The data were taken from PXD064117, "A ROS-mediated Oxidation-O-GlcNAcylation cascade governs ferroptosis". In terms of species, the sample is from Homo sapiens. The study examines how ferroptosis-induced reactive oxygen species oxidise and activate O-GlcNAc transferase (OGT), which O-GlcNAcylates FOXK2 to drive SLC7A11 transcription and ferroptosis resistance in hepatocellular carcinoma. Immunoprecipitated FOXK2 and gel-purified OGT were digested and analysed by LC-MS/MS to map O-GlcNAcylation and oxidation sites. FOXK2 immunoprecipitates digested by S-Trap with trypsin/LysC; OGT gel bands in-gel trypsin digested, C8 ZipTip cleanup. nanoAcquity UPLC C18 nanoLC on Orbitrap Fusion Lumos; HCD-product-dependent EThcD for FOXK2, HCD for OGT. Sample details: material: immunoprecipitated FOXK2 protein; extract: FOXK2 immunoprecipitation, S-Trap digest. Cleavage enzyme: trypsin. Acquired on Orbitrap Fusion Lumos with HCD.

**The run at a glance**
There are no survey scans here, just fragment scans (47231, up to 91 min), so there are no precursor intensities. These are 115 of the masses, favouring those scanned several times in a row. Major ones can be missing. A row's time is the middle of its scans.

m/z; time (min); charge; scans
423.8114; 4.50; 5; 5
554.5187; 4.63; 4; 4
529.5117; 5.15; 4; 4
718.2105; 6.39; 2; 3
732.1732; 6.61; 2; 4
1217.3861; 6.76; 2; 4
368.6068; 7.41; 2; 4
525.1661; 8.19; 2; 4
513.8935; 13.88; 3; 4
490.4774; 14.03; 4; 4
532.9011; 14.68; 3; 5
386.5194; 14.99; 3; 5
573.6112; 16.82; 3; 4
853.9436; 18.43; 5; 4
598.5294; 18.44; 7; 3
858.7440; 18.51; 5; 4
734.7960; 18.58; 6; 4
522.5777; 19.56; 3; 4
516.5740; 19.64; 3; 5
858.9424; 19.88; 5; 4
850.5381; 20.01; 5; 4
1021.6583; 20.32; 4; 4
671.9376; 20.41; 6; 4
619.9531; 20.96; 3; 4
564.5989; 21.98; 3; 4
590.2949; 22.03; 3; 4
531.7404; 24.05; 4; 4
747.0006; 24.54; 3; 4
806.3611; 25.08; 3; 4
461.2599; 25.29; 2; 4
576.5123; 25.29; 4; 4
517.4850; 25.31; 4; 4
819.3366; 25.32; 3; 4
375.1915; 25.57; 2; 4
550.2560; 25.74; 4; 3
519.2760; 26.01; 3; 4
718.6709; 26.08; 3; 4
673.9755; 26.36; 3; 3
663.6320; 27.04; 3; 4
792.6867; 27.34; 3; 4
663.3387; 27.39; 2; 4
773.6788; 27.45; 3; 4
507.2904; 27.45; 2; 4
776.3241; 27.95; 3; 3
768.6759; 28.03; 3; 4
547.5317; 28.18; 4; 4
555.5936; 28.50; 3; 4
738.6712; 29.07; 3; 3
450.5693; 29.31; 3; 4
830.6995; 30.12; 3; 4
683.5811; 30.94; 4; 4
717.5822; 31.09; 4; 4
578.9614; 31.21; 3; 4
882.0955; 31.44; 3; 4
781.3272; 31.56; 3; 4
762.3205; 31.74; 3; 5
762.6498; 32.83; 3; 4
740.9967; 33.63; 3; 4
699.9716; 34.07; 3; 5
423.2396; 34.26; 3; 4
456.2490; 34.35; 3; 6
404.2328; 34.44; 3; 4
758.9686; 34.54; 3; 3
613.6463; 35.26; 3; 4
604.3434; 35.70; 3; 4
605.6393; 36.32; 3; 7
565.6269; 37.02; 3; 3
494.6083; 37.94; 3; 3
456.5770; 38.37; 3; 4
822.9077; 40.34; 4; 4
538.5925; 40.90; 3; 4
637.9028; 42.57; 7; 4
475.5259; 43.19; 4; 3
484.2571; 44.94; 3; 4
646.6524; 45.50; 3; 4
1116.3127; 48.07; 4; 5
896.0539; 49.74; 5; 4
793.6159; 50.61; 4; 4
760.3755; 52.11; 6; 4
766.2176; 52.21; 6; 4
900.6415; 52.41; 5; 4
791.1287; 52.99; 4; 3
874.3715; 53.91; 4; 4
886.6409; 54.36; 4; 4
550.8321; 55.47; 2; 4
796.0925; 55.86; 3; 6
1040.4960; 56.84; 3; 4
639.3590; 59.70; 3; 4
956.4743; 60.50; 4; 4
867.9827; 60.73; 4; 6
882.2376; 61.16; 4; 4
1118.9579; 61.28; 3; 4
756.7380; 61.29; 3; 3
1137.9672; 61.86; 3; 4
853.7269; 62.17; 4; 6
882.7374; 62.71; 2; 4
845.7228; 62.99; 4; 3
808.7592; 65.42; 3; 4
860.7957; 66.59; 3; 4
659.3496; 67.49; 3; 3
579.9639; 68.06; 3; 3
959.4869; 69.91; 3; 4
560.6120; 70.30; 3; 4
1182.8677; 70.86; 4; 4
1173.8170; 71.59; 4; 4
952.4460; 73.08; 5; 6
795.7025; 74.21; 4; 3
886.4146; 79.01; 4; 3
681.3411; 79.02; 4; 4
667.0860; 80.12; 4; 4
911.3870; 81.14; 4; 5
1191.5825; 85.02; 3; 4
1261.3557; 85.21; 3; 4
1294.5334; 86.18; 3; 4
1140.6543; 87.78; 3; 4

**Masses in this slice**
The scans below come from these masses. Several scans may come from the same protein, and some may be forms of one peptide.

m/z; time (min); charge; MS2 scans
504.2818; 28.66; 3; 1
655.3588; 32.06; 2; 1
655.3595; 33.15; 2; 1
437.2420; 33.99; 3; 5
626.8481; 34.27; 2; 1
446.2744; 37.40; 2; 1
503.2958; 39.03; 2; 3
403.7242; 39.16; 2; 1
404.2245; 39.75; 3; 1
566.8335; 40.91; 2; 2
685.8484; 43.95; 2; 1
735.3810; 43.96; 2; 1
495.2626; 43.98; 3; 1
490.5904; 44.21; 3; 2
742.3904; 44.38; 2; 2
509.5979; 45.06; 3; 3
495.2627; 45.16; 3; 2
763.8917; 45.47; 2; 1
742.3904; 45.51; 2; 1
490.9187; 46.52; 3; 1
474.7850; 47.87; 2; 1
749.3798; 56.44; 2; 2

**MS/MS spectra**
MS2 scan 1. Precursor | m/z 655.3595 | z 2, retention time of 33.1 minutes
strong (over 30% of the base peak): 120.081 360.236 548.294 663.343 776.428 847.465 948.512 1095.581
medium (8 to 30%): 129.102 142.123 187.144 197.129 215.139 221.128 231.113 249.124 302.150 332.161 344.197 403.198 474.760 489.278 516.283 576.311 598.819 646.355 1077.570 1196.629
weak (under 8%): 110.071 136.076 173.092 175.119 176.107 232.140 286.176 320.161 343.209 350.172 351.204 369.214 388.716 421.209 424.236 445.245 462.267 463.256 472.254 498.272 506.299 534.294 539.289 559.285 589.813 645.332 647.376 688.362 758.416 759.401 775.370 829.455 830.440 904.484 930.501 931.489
Proposed peptide: ITFTALSSEK[Carbamidomethyl]R (fair, 65%)
From: Forkhead box protein K2 (FOXK2, Q01167), if the peptide is right
What each peak is: 120.081 F immonium; 173.092 int TA; 175.119 y1; 187.144 a2; 197.129 b2-H2O; 215.139 b2; 221.128 int TF-CO; 231.113 int TF-H2O; 249.124 int TF; 286.176 int TAL; 302.150 int FTA-H2O; 320.161 int FTA; 332.161 int TFT-H2O; 343.209 y2-NH3; 344.197 b3-H2O; 350.172 int TFT; 360.236 y2; 388.716 y6(2+); 421.209 int TFTA; 424.236 y7(2+); 445.245 b4-H2O; 463.256 b4; 472.254 y3-NH3; 474.760 y8(2+); 489.278 y3; 506.299 a5; 516.283 b5-H2O; 534.294 b5; 539.289 y9-H2O(2+); 548.294 y9(2+); 559.285 y4-NH3; 576.311 y4; 589.813 y10-H2O(2+); 598.819 y10(2+); 645.332 y5-H2O; 646.355 precursor-H2O(2+); 647.376 b6; 663.343 y5; 758.416 y6-H2O; 759.401 y6-NH3; 776.428 y6; 829.455 y7-H2O; 830.440 y7-NH3; 847.465 y7; 930.501 y8-H2O; 931.489 y8-NH3; 948.512 y8; 1077.570 y9-H2O; 1095.581 y9; 1196.629 y10

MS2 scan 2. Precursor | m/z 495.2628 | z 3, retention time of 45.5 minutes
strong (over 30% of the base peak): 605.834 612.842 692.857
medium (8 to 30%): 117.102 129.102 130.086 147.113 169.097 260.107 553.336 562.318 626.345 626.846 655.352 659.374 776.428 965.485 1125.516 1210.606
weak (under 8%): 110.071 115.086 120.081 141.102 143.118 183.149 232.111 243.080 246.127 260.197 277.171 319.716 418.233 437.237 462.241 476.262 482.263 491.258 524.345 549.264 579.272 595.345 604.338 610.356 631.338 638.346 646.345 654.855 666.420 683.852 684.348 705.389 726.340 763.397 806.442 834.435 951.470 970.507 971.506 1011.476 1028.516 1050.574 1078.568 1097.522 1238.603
Proposed peptide: VC[Carbamidomethyl]TFR[Methyl]FPSTNIK (good, 85%)
From: Forkhead box protein K2 (FOXK2, Q01167)
What each peak is: 120.081 F immonium; 129.102 y1-H2O; 130.086 y1-NH3; 147.113 y1; 232.111 a2; 260.107 b2; 260.197 y2; 462.241 y11(3+); 562.318 y5; 579.272 int C[Carbamidomethyl]TFR[Methyl]; 612.842 y10(2+); 659.374 y6; 683.852 y11-H2O(2+); 684.348 y11-NH3(2+); 692.857 y11(2+); 806.442 y7

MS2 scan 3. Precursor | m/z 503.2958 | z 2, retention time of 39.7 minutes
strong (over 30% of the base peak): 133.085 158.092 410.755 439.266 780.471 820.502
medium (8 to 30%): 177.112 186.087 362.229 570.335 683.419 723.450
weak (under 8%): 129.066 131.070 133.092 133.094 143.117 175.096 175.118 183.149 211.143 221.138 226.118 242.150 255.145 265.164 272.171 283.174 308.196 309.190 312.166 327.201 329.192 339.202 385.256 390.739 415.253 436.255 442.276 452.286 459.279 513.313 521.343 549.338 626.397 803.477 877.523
Proposed peptide: not identified

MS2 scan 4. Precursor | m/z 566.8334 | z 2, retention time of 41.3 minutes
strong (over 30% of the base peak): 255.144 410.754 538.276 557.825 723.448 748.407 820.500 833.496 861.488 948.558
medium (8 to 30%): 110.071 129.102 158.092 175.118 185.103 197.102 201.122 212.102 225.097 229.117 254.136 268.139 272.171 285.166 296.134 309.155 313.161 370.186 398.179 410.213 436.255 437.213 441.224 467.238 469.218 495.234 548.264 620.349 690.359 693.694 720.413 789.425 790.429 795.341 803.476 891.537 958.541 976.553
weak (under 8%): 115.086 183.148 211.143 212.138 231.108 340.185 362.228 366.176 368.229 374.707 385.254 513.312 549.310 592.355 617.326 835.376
Proposed peptide: [Formyl]-RGAPPLQLPR (good, 90%)
From: Forkhead box protein K2 (FOXK2, Q01167)
What each peak is: 158.092 y1-NH3; 175.118 y1; 183.148 int PL-CO; 185.103 b1; 211.143 int PL; 225.097 b2-NH3; 254.136 b5(2+); 255.144 y2-NH3; 272.171 y2; 285.166 a3; 296.134 b3-NH3; 313.161 b3; 362.228 y6(2+); 368.229 y3-NH3; 374.707 b7(2+); 385.254 y3; 410.213 b4; 410.754 y7(2+); 436.255 int PPLQ; 513.312 y4; 557.825 precursor-H2O(2+); 592.355 a6; 620.349 b6; 720.413 a7; 723.448 y6; 748.407 b7; 803.476 y7-NH3; 820.500 y7; 833.496 a8; 861.488 b8; 891.537 y8; 948.558 y9; 958.541 b9

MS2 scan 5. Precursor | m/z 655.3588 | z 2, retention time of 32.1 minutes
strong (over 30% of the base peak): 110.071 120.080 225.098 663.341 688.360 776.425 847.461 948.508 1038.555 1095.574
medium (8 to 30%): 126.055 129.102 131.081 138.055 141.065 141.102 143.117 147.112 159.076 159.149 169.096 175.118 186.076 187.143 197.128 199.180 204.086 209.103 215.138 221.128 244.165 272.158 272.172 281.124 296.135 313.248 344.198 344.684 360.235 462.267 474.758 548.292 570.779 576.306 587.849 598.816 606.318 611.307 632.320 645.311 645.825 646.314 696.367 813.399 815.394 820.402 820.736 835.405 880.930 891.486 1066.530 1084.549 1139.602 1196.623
Proposed peptide: ITFTALSSEK[Carbamidomethyl]R (fair, 65%); alternatively ITFTALSSE[Carbamidomethyl]KR (speculative, 10%)
The fragments leave the site open.
From: Forkhead box protein K2 (FOXK2, Q01167), if the peptide is right
What each peak is for the leading candidate: 120.080 F immonium; 175.118 y1; 187.143 a2; 197.128 b2-H2O; 215.138 b2; 272.158 int ALS; 344.198 b3-H2O; 360.235 y2; 474.758 y8(2+); 548.292 y9(2+); 576.306 y4; 598.816 y10(2+); 646.314 y5-NH3; 663.341 y5; 776.425 y6; 847.461 y7; 948.508 y8; 1095.574 y9; 1196.623 y10

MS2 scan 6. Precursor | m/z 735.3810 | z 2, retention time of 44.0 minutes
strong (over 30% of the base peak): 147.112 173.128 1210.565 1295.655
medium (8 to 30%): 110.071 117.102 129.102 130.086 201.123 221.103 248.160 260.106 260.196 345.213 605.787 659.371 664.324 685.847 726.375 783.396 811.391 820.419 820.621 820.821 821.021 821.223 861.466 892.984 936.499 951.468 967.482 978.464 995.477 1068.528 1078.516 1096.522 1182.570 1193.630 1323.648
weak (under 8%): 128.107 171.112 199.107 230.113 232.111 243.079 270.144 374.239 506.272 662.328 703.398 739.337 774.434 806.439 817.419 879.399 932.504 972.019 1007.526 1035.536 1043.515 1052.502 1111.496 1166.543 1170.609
Compared with scan 2, the neutral mass is about 14.02 Da lighter. The peaks in common include scan 2's b2, y1, y2, y6 and y7. Moved by the same mass, divided by the ion's charge: that scan's y11(2+) to 685.847.
Proposed peptide: VC[Carbamidomethyl]TFRFPSTNIK (firm, 99%)
From: Forkhead box protein K2 (FOXK2, Q01167)
What each peak is: 129.102 y1-H2O; 130.086 y1-NH3; 147.112 y1; 232.111 a2; 260.106 b2; 260.196 y2; 374.239 y3; 605.787 b10(2+); 659.371 y6; 662.328 b11(2+); 664.324 b5; 685.847 y11(2+); 726.375 precursor-H2O(2+); 783.396 a6; 806.439 y7; 811.391 b6; 967.482 a8; 995.477 b8; 1068.528 a9; 1078.516 b9-H2O; 1096.522 b9; 1182.570 a10; 1193.630 y10-NH3; 1210.565 b10; 1295.655 a11; 1323.648 b11

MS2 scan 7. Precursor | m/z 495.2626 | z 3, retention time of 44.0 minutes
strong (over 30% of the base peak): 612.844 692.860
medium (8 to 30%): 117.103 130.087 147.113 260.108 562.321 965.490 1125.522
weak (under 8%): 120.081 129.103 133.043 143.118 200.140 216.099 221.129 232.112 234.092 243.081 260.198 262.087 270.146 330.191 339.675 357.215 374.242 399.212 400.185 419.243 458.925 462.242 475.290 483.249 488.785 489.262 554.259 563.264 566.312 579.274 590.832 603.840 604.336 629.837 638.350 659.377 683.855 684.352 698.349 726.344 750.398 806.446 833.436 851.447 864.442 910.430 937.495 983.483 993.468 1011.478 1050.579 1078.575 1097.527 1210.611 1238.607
Same precursor as scan 2, but 2 min earlier. Recurring here: that scan's y1, y2, y5, y6, y7, y10(2+), y11(2+) and y11(3+).
Proposed peptide: VC[Carbamidomethyl]TFR[Methyl]FPSTNIK (good, 90%)
From: Forkhead box protein K2 (FOXK2, Q01167)
What each peak is: 120.081 F immonium; 129.103 y1-H2O; 130.087 y1-NH3; 133.043 C(cam) immonium; 147.113 y1; 216.099 int TN; 232.112 a2; 234.092 int C[Carbamidomethyl]T-CO; 260.108 b2; 260.198 y2; 262.087 int C[Carbamidomethyl]T; 330.191 y6(2+); 339.675 b5(2+); 357.215 y3-NH3; 374.242 y3; 400.185 int PSTN; 419.243 int TFR[Methyl]; 462.242 y11(3+); 475.290 y4; 488.785 y8(2+); 489.262 precursor-H2O(3+); 562.321 y5; 566.312 int TFR[Methyl]F; 579.274 int C[Carbamidomethyl]TFR[Methyl]; 603.840 y10-H2O(2+); 604.336 y10-NH3(2+); 612.844 y10(2+); 659.377 y6; 683.855 y11-H2O(2+); 684.352 y11-NH3(2+); 692.860 y11(2+); 806.446 y7

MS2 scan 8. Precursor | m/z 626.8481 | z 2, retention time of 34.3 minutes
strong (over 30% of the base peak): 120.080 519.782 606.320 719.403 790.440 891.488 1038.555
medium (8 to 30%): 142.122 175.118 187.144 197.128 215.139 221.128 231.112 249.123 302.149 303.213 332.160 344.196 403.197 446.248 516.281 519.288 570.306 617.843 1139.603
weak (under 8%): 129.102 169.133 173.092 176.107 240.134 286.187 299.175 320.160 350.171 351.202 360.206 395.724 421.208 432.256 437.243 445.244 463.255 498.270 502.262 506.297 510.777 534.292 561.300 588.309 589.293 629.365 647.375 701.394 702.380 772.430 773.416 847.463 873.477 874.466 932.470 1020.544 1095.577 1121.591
Proposed peptide: ITFTALSSEKR (firm, 99%)
From: Forkhead box protein K2 (FOXK2, Q01167)
What each peak is: 120.080 F immonium; 173.092 int TA; 175.118 y1; 187.144 a2; 197.128 b2-H2O; 215.139 b2; 221.128 int TF-CO; 231.112 int TF-H2O; 249.123 int TF; 286.187 y2-NH3; 302.149 int FTA-H2O; 303.213 y2; 320.160 int FTA; 332.160 int TFT-H2O; 344.196 b3-H2O; 350.171 int TFT; 351.202 y6-H2O(2+); 360.206 y6(2+); 395.724 y7(2+); 421.208 int TFTA; 432.256 y3; 437.243 y8-H2O(2+); 445.244 b4-H2O; 446.248 y8(2+); 463.255 b4; 502.262 y4-NH3; 506.297 a5; 510.777 y9-H2O(2+); 516.281 b5-H2O; 519.288 y4; 519.782 y9(2+); 534.292 b5; 561.300 y10-H2O(2+); 570.306 y10(2+); 588.309 y5-H2O; 589.293 y5-NH3; 606.320 y5; 617.843 precursor-H2O(2+); 629.365 b6-H2O; 647.375 b6; 701.394 y6-H2O; 702.380 y6-NH3; 719.403 y6; 772.430 y7-H2O; 773.416 y7-NH3; 790.440 y7; 873.477 y8-H2O; 874.466 y8-NH3; 891.488 y8; 932.470 b9-H2O; 1020.544 y9-H2O; 1038.555 y9; 1121.591 y10-H2O; 1139.603 y10

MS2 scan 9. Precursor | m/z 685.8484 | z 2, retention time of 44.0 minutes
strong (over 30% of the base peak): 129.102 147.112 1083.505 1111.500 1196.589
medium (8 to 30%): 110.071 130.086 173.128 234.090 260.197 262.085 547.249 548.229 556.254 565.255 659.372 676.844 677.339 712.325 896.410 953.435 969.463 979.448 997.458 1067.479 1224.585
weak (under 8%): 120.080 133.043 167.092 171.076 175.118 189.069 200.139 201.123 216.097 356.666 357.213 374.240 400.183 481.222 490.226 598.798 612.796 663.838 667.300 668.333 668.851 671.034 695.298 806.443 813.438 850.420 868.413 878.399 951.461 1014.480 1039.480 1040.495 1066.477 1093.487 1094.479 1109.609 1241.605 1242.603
Against scan 6, the neutral mass is about 99.07 Da lighter. Recurring here: scan 6's y1, y2, y3, y6 and y7. Shifted by that mass: scan 6's b5 to 565.255 (b4 here), b6 to 712.325 (b5 here), b8 to 896.410 (b7 here), b9 to 997.458 (b8 here), b10 to 1111.500 (b9 here).
Proposed peptide: C[Carbamidomethyl]TFRFPSTNIK (firm, 99%)
From: Forkhead box protein K2 (FOXK2, Q01167)
What each peak is: 120.080 F immonium; 129.102 y1-H2O; 130.086 y1-NH3; 133.043 a1; 147.112 y1; 216.097 int TN; 234.090 a2; 260.197 y2; 262.085 b2; 356.666 b5(2+); 357.213 y3-NH3; 374.240 y3; 400.183 int PSTN; 490.226 b8-H2O(2+); 547.249 b4-H2O; 548.229 b4-NH3; 556.254 b9(2+); 565.255 b4; 612.796 b10(2+); 659.372 y6; 676.844 precursor-H2O(2+); 677.339 precursor-NH3(2+); 695.298 b5-NH3; 712.325 b5; 806.443 y7; 868.413 a7; 878.399 b7-H2O; 896.410 b7; 969.463 a8; 979.448 b8-H2O; 997.458 b8; 1083.505 a9; 1093.487 b9-H2O; 1094.479 b9-NH3; 1109.609 y9; 1111.500 b9; 1196.589 a10; 1224.585 b10

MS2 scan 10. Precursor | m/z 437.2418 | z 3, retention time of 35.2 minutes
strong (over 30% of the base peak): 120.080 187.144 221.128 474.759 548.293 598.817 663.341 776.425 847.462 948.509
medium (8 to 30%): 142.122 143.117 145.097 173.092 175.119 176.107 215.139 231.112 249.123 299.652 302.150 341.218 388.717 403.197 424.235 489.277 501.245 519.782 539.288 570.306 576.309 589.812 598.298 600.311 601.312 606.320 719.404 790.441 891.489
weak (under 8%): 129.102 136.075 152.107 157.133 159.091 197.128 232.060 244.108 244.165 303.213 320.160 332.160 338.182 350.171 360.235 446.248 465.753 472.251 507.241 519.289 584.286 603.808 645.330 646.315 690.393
Compared with scan 8, the neutral mass is about 57.02 Da heavier. Shared peaks include that scan's b2, y1 and y2. Moved by the same mass, divided by the ion's charge: scan 8's y3 to 489.277, y4 to 576.309, y5 to 663.341, y6 to 776.425, y6(2+) to 388.717.
Proposed peptide: ITFTALSSE[Carbamidomethyl]KR (tentative, 60%); alternatively ITFTALSSEK[Carbamidomethyl]R (speculative, 15%)
The fragments leave the site open.
From: Forkhead box protein K2 (FOXK2, Q01167), if the peptide is right
What each peak is for the leading candidate: 120.080 F immonium; 145.097 int TA-CO; 173.092 int TA; 175.119 y1; 187.144 a2; 197.128 b2-H2O; 215.139 b2; 221.128 int TF-CO; 231.112 int TF-H2O; 249.123 int TF; 302.150 int FTA-H2O; 303.213 y2; 320.160 int FTA; 332.160 int TFT-H2O; 350.171 int TFT; 388.717 y6(2+); 424.235 y7(2+); 465.753 y8-H2O(2+); 472.251 y3-NH3; 474.759 y8(2+); 489.277 y3; 539.288 y9-H2O(2+); 548.293 y9(2+); 576.309 y4; 589.812 y10-H2O(2+); 598.817 y10(2+); 645.330 y5-H2O; 646.315 y5-NH3; 663.341 y5; 776.425 y6; 847.462 y7; 948.509 y8

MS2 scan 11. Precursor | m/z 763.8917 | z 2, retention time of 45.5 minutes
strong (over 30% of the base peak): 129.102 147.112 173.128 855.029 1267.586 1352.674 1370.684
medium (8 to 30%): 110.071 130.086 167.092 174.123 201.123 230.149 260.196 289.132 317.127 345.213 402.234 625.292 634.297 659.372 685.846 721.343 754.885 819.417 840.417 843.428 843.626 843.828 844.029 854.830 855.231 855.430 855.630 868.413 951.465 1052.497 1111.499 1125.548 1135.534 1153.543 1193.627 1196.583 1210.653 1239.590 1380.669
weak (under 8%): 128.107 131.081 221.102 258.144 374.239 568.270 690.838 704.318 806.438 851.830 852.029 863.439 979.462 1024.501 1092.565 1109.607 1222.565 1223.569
Compared with scan 6, the neutral mass is about 57.02 Da heavier. Recurring here: that scan's y1, y2, y3, y6, y7 and y11(2+). Moved by the same mass: scan 6's b2 to 317.127, b5 to 721.343, b6 to 868.413, b8 to 1052.497, b9 to 1153.543.
Proposed peptide: [Carbamidomethyl]-VC[Carbamidomethyl]TFRFPSTNIK (good, 85%)
From: Forkhead box protein K2 (FOXK2, Q01167)
What each peak is: 129.102 a1; 130.086 y1-NH3; 147.112 y1; 260.196 y2; 289.132 a2; 317.127 b2; 374.239 y3; 568.270 b9-H2O(2+); 625.292 b10-H2O(2+); 634.297 b10(2+); 659.372 y6; 685.846 y11(2+); 690.838 b11(2+); 704.318 b5-NH3; 721.343 b5; 754.885 precursor-H2O(2+); 806.438 y7; 840.417 a6; 868.413 b6; 1024.501 a8; 1052.497 b8; 1109.607 y9; 1125.548 a9; 1135.534 b9-H2O; 1153.543 b9; 1193.627 y10-NH3; 1210.653 y10; 1239.590 a10; 1267.586 b10; 1352.674 y11-H2O; 1370.684 y11; 1380.669 b11

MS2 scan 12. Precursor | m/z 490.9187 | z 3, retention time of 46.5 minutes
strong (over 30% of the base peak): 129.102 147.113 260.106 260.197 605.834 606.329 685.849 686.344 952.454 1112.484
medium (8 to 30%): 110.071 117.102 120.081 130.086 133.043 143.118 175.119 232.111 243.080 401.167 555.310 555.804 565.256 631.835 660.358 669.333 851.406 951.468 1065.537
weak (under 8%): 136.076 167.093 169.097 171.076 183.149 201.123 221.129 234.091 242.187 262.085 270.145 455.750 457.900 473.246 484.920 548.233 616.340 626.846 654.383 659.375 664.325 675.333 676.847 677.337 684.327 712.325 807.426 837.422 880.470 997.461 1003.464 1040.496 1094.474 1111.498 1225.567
Against scan 6, this peptide measures about 0.99 Da heavier. Recurring here: that scan's b2, b5, y1 and y2. Moved by the same mass, divided by the ion's charge: that scan's y6 to 660.358, y7 to 807.426, y11(2+) to 686.344.
Proposed peptide: VC[Carbamidomethyl]TFRFPSTN[Deamidated]IK (firm, 98%)
From: Forkhead box protein K2 (FOXK2, Q01167)
What each peak is: 120.081 F immonium; 129.102 y1-H2O; 130.086 y1-NH3; 133.043 C(cam) immonium; 147.113 y1; 232.111 a2; 234.091 int C[Carbamidomethyl]T-CO; 242.187 y2-H2O; 260.106 b2; 260.197 y2; 262.085 int C[Carbamidomethyl]T; 401.167 int PSTN[Deamidated]; 457.900 y11(3+); 484.920 precursor-H2O(3+); 555.804 y9(2+); 565.256 int C[Carbamidomethyl]TFR; 606.329 y10(2+); 660.358 y6; 664.325 b5; 677.337 y11-H2O(2+); 686.344 y11(2+); 807.426 y7

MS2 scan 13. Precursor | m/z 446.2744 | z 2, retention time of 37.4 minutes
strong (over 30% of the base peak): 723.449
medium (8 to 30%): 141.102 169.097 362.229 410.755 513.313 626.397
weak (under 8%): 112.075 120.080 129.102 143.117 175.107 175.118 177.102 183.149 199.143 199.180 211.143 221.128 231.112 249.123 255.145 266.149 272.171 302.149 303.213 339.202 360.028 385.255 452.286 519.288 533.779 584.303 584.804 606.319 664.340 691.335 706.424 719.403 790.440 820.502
Against scan 4, the neutral mass is about 241.12 Da lighter. The peaks in common include that scan's y1, y2, y3, y4, y6, y6(2+), y7 and y7(2+). Shifted by that mass: scan 4's b4 to 169.097 (b2 here).
Proposed peptide: APPLQLPR (firm, 99%)
From: Forkhead box protein K2 (FOXK2, Q01167)
What each peak is: 141.102 a2; 169.097 b2; 175.118 y1; 183.149 int PL-CO; 211.143 int PL; 255.145 y2-NH3; 266.149 b3; 272.171 y2; 339.202 int PLQ; 362.229 y6(2+); 385.255 y3; 410.755 y7(2+); 452.286 int PLQL; 513.313 y4; 626.397 y5; 706.424 y6-NH3; 723.449 y6; 820.502 y7

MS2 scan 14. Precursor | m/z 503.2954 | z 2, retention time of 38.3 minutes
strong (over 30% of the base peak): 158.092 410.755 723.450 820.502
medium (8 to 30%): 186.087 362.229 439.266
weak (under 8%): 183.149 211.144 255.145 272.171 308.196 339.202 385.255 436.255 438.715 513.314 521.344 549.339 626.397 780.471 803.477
Against scan 13, this peptide measures about 114.04 Da heavier. The peaks in common include that scan's y2, y3, y4, y5, y6, y6(2+), y7 and y7(2+).
Proposed peptide: [Carbamidomethyl]-GAPPLQLPR (fair, 70%)
From: Forkhead box protein K2 (FOXK2, Q01167), if the peptide is right
What each peak is: 158.092 a2; 183.149 int PL-CO; 186.087 b2; 211.144 int PL; 255.145 a3; 272.171 y2; 308.196 int PPL; 339.202 int PLQ; 362.229 y6(2+); 385.255 y3; 410.755 y7(2+); 436.255 int PPLQ; 513.314 y4; 549.339 int PPLQL; 626.397 y5; 723.450 y6; 803.477 y7-NH3; 820.502 y7

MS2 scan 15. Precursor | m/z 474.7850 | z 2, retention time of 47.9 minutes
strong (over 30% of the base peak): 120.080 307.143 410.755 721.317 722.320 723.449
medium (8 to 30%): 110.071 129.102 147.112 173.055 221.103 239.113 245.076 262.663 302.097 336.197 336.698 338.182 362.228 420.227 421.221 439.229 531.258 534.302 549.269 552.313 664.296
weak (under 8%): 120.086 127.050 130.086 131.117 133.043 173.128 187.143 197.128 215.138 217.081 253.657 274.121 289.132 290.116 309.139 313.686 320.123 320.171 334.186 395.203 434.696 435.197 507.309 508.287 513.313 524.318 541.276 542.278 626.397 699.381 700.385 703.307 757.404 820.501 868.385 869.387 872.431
Relative to scan 13, this peptide measures about 57.02 Da heavier. Recurring here: scan 13's y4, y5, y6, y6(2+), y7 and y7(2+).
Proposed peptide: GAPPLQLPR (firm, 98%)
From: Forkhead box protein K2 (FOXK2, Q01167)
What each peak is: 362.228 y6(2+); 410.755 y7(2+); 513.313 y4; 626.397 y5; 723.449 y6; 820.501 y7
Another precursor seems to contribute: SLHTLFGDELC[Carbamidomethyl]K (3+, m/z 473.90): 147.112 y1; 307.143 y2; 338.182 b3; 420.227 y3; 439.229 b4; 549.269 y4; 552.313 b5; 664.296 y5; 699.381 b6; 721.317 y6; 868.385 y7

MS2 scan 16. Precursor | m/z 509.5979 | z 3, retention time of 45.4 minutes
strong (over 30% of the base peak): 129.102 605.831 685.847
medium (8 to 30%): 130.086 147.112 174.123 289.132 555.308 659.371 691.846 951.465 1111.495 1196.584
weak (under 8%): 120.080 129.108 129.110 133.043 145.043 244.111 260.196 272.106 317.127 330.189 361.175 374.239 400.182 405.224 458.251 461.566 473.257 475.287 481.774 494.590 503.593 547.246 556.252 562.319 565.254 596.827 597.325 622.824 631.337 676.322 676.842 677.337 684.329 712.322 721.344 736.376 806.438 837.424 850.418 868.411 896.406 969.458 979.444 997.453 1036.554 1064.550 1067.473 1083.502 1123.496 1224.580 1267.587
Same neutral mass as scan 11, in a different charge state and at about the same time. Shared peaks include that scan's b6, b10, y1, y2, y3, y6, y7 and y11(2+).
Proposed peptide: [Carbamidomethyl]-VC[Carbamidomethyl]TFRFPSTNIK (good, 85%)
From: Forkhead box protein K2 (FOXK2, Q01167)
What each peak is: 120.080 F immonium; 129.102 a1; 130.086 y1-NH3; 133.043 C(cam) immonium; 147.112 y1; 260.196 y2; 289.132 a2; 317.127 b2; 330.189 y6(2+); 361.175 b5(2+); 374.239 y3; 400.182 int PSTN; 405.224 int TFR; 473.257 y8-NH3(2+); 475.287 y4; 481.774 y8(2+); 503.593 precursor-H2O(3+); 555.308 y9(2+); 562.319 y5; 565.254 int C[Carbamidomethyl]TFR; 596.827 y10-H2O(2+); 597.325 y10-H2O(2+)+i; 605.831 y10(2+); 659.371 y6; 676.842 y11-H2O(2+); 677.337 y11-NH3(2+); 685.847 y11(2+); 721.344 b5; 806.438 y7; 868.411 b6; 1267.587 b10

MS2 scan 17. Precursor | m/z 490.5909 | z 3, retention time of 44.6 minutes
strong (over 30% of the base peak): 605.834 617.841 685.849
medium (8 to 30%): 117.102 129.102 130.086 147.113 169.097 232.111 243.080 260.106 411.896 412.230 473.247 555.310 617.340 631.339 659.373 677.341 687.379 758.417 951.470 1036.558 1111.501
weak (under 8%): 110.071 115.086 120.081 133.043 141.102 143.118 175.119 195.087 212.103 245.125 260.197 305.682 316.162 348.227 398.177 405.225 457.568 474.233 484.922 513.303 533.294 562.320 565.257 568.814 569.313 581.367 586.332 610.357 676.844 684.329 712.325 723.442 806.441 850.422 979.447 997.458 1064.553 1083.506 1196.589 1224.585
Same neutral mass as scan 6, in a different charge state. Recurring here: that scan's b2, y1, y2, y6, y7 and y11(2+).
Proposed peptide: VC[Carbamidomethyl]TFRFPSTNIK (firm, 99%)
From: Forkhead box protein K2 (FOXK2, Q01167)
What each peak is: 120.081 F immonium; 129.102 y1-H2O; 130.086 y1-NH3; 133.043 C(cam) immonium; 147.113 y1; 232.111 a2; 260.106 b2; 260.197 y2; 405.225 int TFR; 457.568 y11(3+); 555.310 y9(2+); 562.320 y5; 565.257 int C[Carbamidomethyl]TFR; 605.834 y10(2+); 659.373 y6; 676.844 y11-H2O(2+); 677.341 y11-NH3(2+); 685.849 y11(2+); 806.441 y7

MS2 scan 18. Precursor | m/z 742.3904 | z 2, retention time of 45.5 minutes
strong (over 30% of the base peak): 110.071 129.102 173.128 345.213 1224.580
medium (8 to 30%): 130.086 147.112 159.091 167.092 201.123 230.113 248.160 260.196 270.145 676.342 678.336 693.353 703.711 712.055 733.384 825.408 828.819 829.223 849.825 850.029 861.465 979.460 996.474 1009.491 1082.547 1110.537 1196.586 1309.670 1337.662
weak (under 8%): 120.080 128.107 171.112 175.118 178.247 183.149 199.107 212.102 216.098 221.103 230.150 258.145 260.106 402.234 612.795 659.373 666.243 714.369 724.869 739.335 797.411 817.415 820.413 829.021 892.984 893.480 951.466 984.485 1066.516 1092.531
The same neutral mass as scan 7, at another charge, but 2 min later. The peaks in common include that scan's b2, y1, y2 and y6.
Proposed peptide: VC[Carbamidomethyl]TFR[Methyl]FPSTNIK (good, 85%)
From: Forkhead box protein K2 (FOXK2, Q01167)
What each peak is: 120.080 F immonium; 129.102 y1-H2O; 130.086 y1-NH3; 147.112 y1; 260.106 b2; 260.196 y2; 612.795 b10(2+); 659.373 y6; 678.336 b5; 733.384 precursor-H2O(2+); 797.411 a6; 825.408 b6; 1009.491 b8; 1082.547 a9; 1092.531 b9-H2O; 1110.537 b9; 1196.586 a10; 1224.580 b10; 1309.670 a11; 1337.662 b11

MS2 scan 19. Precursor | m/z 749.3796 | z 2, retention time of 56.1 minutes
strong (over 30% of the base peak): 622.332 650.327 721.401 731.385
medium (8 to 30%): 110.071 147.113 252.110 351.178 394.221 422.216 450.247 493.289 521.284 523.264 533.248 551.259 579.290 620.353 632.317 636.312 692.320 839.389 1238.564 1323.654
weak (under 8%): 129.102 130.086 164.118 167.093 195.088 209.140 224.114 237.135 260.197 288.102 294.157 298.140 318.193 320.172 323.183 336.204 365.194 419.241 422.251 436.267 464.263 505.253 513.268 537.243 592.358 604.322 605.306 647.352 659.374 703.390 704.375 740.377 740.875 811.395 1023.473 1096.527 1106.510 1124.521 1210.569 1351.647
Proposed peptide: [Formyl]-VC[Carbamidomethyl]TFRFPSTNIK (tentative, 40%)
From: Forkhead box protein K2 (FOXK2, Q01167), if the peptide is right
What each peak is: 129.102 y1-H2O; 130.086 y1-NH3; 147.113 y1; 260.197 y2; 288.102 b2; 659.374 y6; 692.320 b5; 740.377 precursor-H2O(2+); 740.875 precursor-H2O(2+)+i; 811.395 a6; 839.389 b6; 1023.473 b8; 1096.527 a9; 1106.510 b9-H2O; 1124.521 b9; 1210.569 a10; 1238.564 b10; 1323.654 a11; 1351.647 b11

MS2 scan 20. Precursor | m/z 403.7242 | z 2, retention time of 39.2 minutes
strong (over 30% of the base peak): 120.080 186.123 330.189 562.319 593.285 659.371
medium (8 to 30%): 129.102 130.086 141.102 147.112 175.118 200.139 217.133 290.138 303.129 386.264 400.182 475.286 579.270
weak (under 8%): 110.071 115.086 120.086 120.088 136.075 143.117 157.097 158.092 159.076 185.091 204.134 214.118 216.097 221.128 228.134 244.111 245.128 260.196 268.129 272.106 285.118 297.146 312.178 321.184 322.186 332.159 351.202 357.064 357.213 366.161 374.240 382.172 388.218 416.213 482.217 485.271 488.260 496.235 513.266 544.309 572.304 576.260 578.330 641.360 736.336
Against scan 9, the neutral mass is about 564.25 Da lighter. Shared peaks include that scan's y1, y2, y3 and y6. Moved by the same mass: that scan's b7 to 332.159 (b3 here).
Proposed peptide: FPSTNIK (firm, 99%)
From: Forkhead box protein K2 (FOXK2, Q01167)
What each peak is: 120.080 F immonium; 129.102 y1-H2O; 130.086 y1-NH3; 147.112 y1; 157.097 int PS-CO; 185.091 int PS; 200.139 int NI-CO; 216.097 int TN; 217.133 a2; 228.134 int NI; 245.128 b2; 260.196 y2; 285.118 int STN-H2O; 303.129 int STN; 321.184 y6-H2O(2+); 330.189 y6(2+); 332.159 b3; 357.213 y3-NH3; 374.240 y3; 400.182 int PSTN; 416.213 int STNI; 475.286 y4; 513.266 int PSTNI; 544.309 y5-H2O; 562.319 y5; 641.360 y6-H2O; 659.371 y6

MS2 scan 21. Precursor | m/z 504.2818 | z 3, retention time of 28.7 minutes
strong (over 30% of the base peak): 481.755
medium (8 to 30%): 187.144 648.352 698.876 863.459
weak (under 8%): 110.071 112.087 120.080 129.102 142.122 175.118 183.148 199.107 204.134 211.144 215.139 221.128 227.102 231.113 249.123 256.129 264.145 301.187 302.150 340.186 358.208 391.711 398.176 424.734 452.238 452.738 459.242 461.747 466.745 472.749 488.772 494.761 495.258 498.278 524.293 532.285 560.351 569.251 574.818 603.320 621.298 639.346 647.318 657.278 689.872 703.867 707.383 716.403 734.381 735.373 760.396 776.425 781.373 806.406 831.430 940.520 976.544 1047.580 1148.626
Proposed peptide: ITFTALSSEKREK via the M+1 peak (firm, 99%)
From: Forkhead box protein K2 (FOXK2, Q01167)
What each peak is: 112.087 R-NH3 immonium; 120.080 F immonium; 129.102 y1-H2O; 187.144 a2; 215.139 b2; 488.772 y8(2+); 524.293 y9(2+); 560.351 y4; 574.818 y10(2+); 639.346 y11-H2O(2+); 648.352 y11(2+); 689.872 y12-H2O(2+); 698.876 y12(2+); 716.403 b7-H2O; 776.425 y6; 863.459 y7; 976.544 y8; 1047.580 y9; 1148.626 y10

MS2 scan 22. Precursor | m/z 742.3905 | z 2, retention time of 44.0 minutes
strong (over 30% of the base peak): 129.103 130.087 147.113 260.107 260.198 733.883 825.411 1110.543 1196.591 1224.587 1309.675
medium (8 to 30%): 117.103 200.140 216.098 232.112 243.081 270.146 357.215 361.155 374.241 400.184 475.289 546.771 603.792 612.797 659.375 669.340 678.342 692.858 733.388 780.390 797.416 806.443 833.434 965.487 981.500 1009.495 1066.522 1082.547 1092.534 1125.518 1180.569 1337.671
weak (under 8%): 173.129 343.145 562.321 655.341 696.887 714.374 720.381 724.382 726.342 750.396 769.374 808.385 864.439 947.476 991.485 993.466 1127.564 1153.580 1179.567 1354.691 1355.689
Same neutral mass as scan 2, in a different charge state, but 2 min earlier. The peaks in common include that scan's b2, y1, y2, y5, y6, y7 and y11(2+).
Proposed peptide: VC[Carbamidomethyl]TFR[Methyl]FPSTNIK (good, 90%)
From: Forkhead box protein K2 (FOXK2, Q01167)
What each peak is: 129.103 y1-H2O; 130.087 y1-NH3; 147.113 y1; 216.098 int TN; 232.112 a2; 260.107 b2; 260.198 y2; 343.145 b3-H2O; 357.215 y3-NH3; 361.155 b3; 374.241 y3; 400.184 int PSTN; 475.289 y4; 546.771 b9-H2O(2+); 562.321 y5; 603.792 b10-H2O(2+); 612.797 b10(2+); 659.375 y6; 669.340 b11(2+); 678.342 b5; 692.858 y11(2+); 733.388 precursor-H2O(2+); 733.883 precursor-NH3(2+); 797.416 a6; 806.443 y7; 808.385 b6-NH3; 825.411 b6; 981.500 a8; 991.485 b8-H2O; 1009.495 b8; 1082.547 a9; 1092.534 b9-H2O; 1110.543 b9; 1196.591 a10; 1224.587 b10; 1309.675 a11; 1337.671 b11

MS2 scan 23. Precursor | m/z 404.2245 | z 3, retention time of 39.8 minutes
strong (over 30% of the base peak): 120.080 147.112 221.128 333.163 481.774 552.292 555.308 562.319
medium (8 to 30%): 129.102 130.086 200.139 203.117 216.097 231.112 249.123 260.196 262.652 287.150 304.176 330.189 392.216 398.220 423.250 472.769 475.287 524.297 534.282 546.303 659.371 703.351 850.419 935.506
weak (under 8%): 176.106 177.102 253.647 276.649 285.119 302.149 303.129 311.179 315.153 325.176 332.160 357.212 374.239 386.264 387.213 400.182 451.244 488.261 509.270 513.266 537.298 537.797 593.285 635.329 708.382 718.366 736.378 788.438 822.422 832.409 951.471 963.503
Relative to scan 9, the neutral mass is about 160.03 Da lighter. Shared peaks include that scan's y1, y2, y3 and y6. Moved by the same mass, divided by the ion's charge: scan 9's b5 to 552.292 (b4 here), b5(2+) to 276.649 (b4(2+) here), b7 to 736.378 (b6 here), b9 to 951.471 (b8 here).
Proposed peptide: TFRFPSTNIK (firm, 99%)
From: Forkhead box protein K2 (FOXK2, Q01167)
What each peak is: 120.080 F immonium; 129.102 y1-H2O; 130.086 y1-NH3; 147.112 y1; 203.117 b3(2+); 216.097 int TN; 221.128 a2; 231.112 b2-H2O; 249.123 b2; 260.196 y2; 276.649 b4(2+); 285.119 int STN-H2O; 303.129 int STN; 304.176 int FR; 325.176 b5(2+); 330.189 y6(2+); 332.160 int FPS; 357.212 y3-NH3; 374.239 y3; 387.213 b3-H2O; 398.220 precursor-H2O(3+); 400.182 int PSTN; 451.244 int FRF; 472.769 y8-H2O(2+); 475.287 y4; 481.774 y8(2+); 488.261 int RFPS; 513.266 int PSTNI; 524.297 a4; 534.282 b4-H2O; 546.303 y9-H2O(2+); 552.292 b4; 555.308 y9(2+); 562.319 y5; 659.371 y6; 708.382 a6; 718.366 b6-H2O; 736.378 b6; 951.471 b8

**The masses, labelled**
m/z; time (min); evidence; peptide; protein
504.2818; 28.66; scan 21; ITFTALSSEKREK via the M+1 peak; FOXK2
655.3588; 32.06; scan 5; ITFTALSSEK[Carbamidomethyl]R (uncertain); FOXK2, if the peptide is right
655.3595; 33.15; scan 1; ITFTALSSEK[Carbamidomethyl]R (uncertain); FOXK2, if the peptide is right
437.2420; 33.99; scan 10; ITFTALSSE[Carbamidomethyl]KR (uncertain); FOXK2, if the peptide is right
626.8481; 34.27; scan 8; ITFTALSSEKR; FOXK2
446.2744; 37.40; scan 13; APPLQLPR; FOXK2
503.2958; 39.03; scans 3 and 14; [Carbamidomethyl]-GAPPLQLPR (uncertain); FOXK2, if the peptide is right
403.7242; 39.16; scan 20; FPSTNIK; FOXK2
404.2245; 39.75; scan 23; TFRFPSTNIK; FOXK2
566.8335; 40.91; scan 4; [Formyl]-RGAPPLQLPR; FOXK2
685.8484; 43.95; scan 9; C[Carbamidomethyl]TFRFPSTNIK; FOXK2
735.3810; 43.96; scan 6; VC[Carbamidomethyl]TFRFPSTNIK; FOXK2
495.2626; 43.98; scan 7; VC[Carbamidomethyl]TFR[Methyl]FPSTNIK; FOXK2
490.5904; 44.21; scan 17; VC[Carbamidomethyl]TFRFPSTNIK; FOXK2
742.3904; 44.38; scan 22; VC[Carbamidomethyl]TFR[Methyl]FPSTNIK; FOXK2
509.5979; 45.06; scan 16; [Carbamidomethyl]-VC[Carbamidomethyl]TFRFPSTNIK; FOXK2
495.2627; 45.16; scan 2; VC[Carbamidomethyl]TFR[Methyl]FPSTNIK; FOXK2
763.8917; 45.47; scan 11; [Carbamidomethyl]-VC[Carbamidomethyl]TFRFPSTNIK; FOXK2
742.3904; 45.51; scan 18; VC[Carbamidomethyl]TFR[Methyl]FPSTNIK; FOXK2
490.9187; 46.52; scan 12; VC[Carbamidomethyl]TFRFPSTN[Deamidated]IK; FOXK2
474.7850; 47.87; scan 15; GAPPLQLPR; FOXK2
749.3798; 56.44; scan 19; [Formyl]-VC[Carbamidomethyl]TFRFPSTNIK (only a guess); FOXK2, if the peptide is right

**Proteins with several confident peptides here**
- Scans 2, 4, 6, 7, 8, 9, 11, 12, 13, 15, 16, 17, 18, 20, 21, 22 and 23: 9 peptides of Forkhead box protein K2 (FOXK2, Q01167). These scans cover residues 130-164 of its 660 residues. Scans 1, 5, 10, 14 and 19 may belong here too.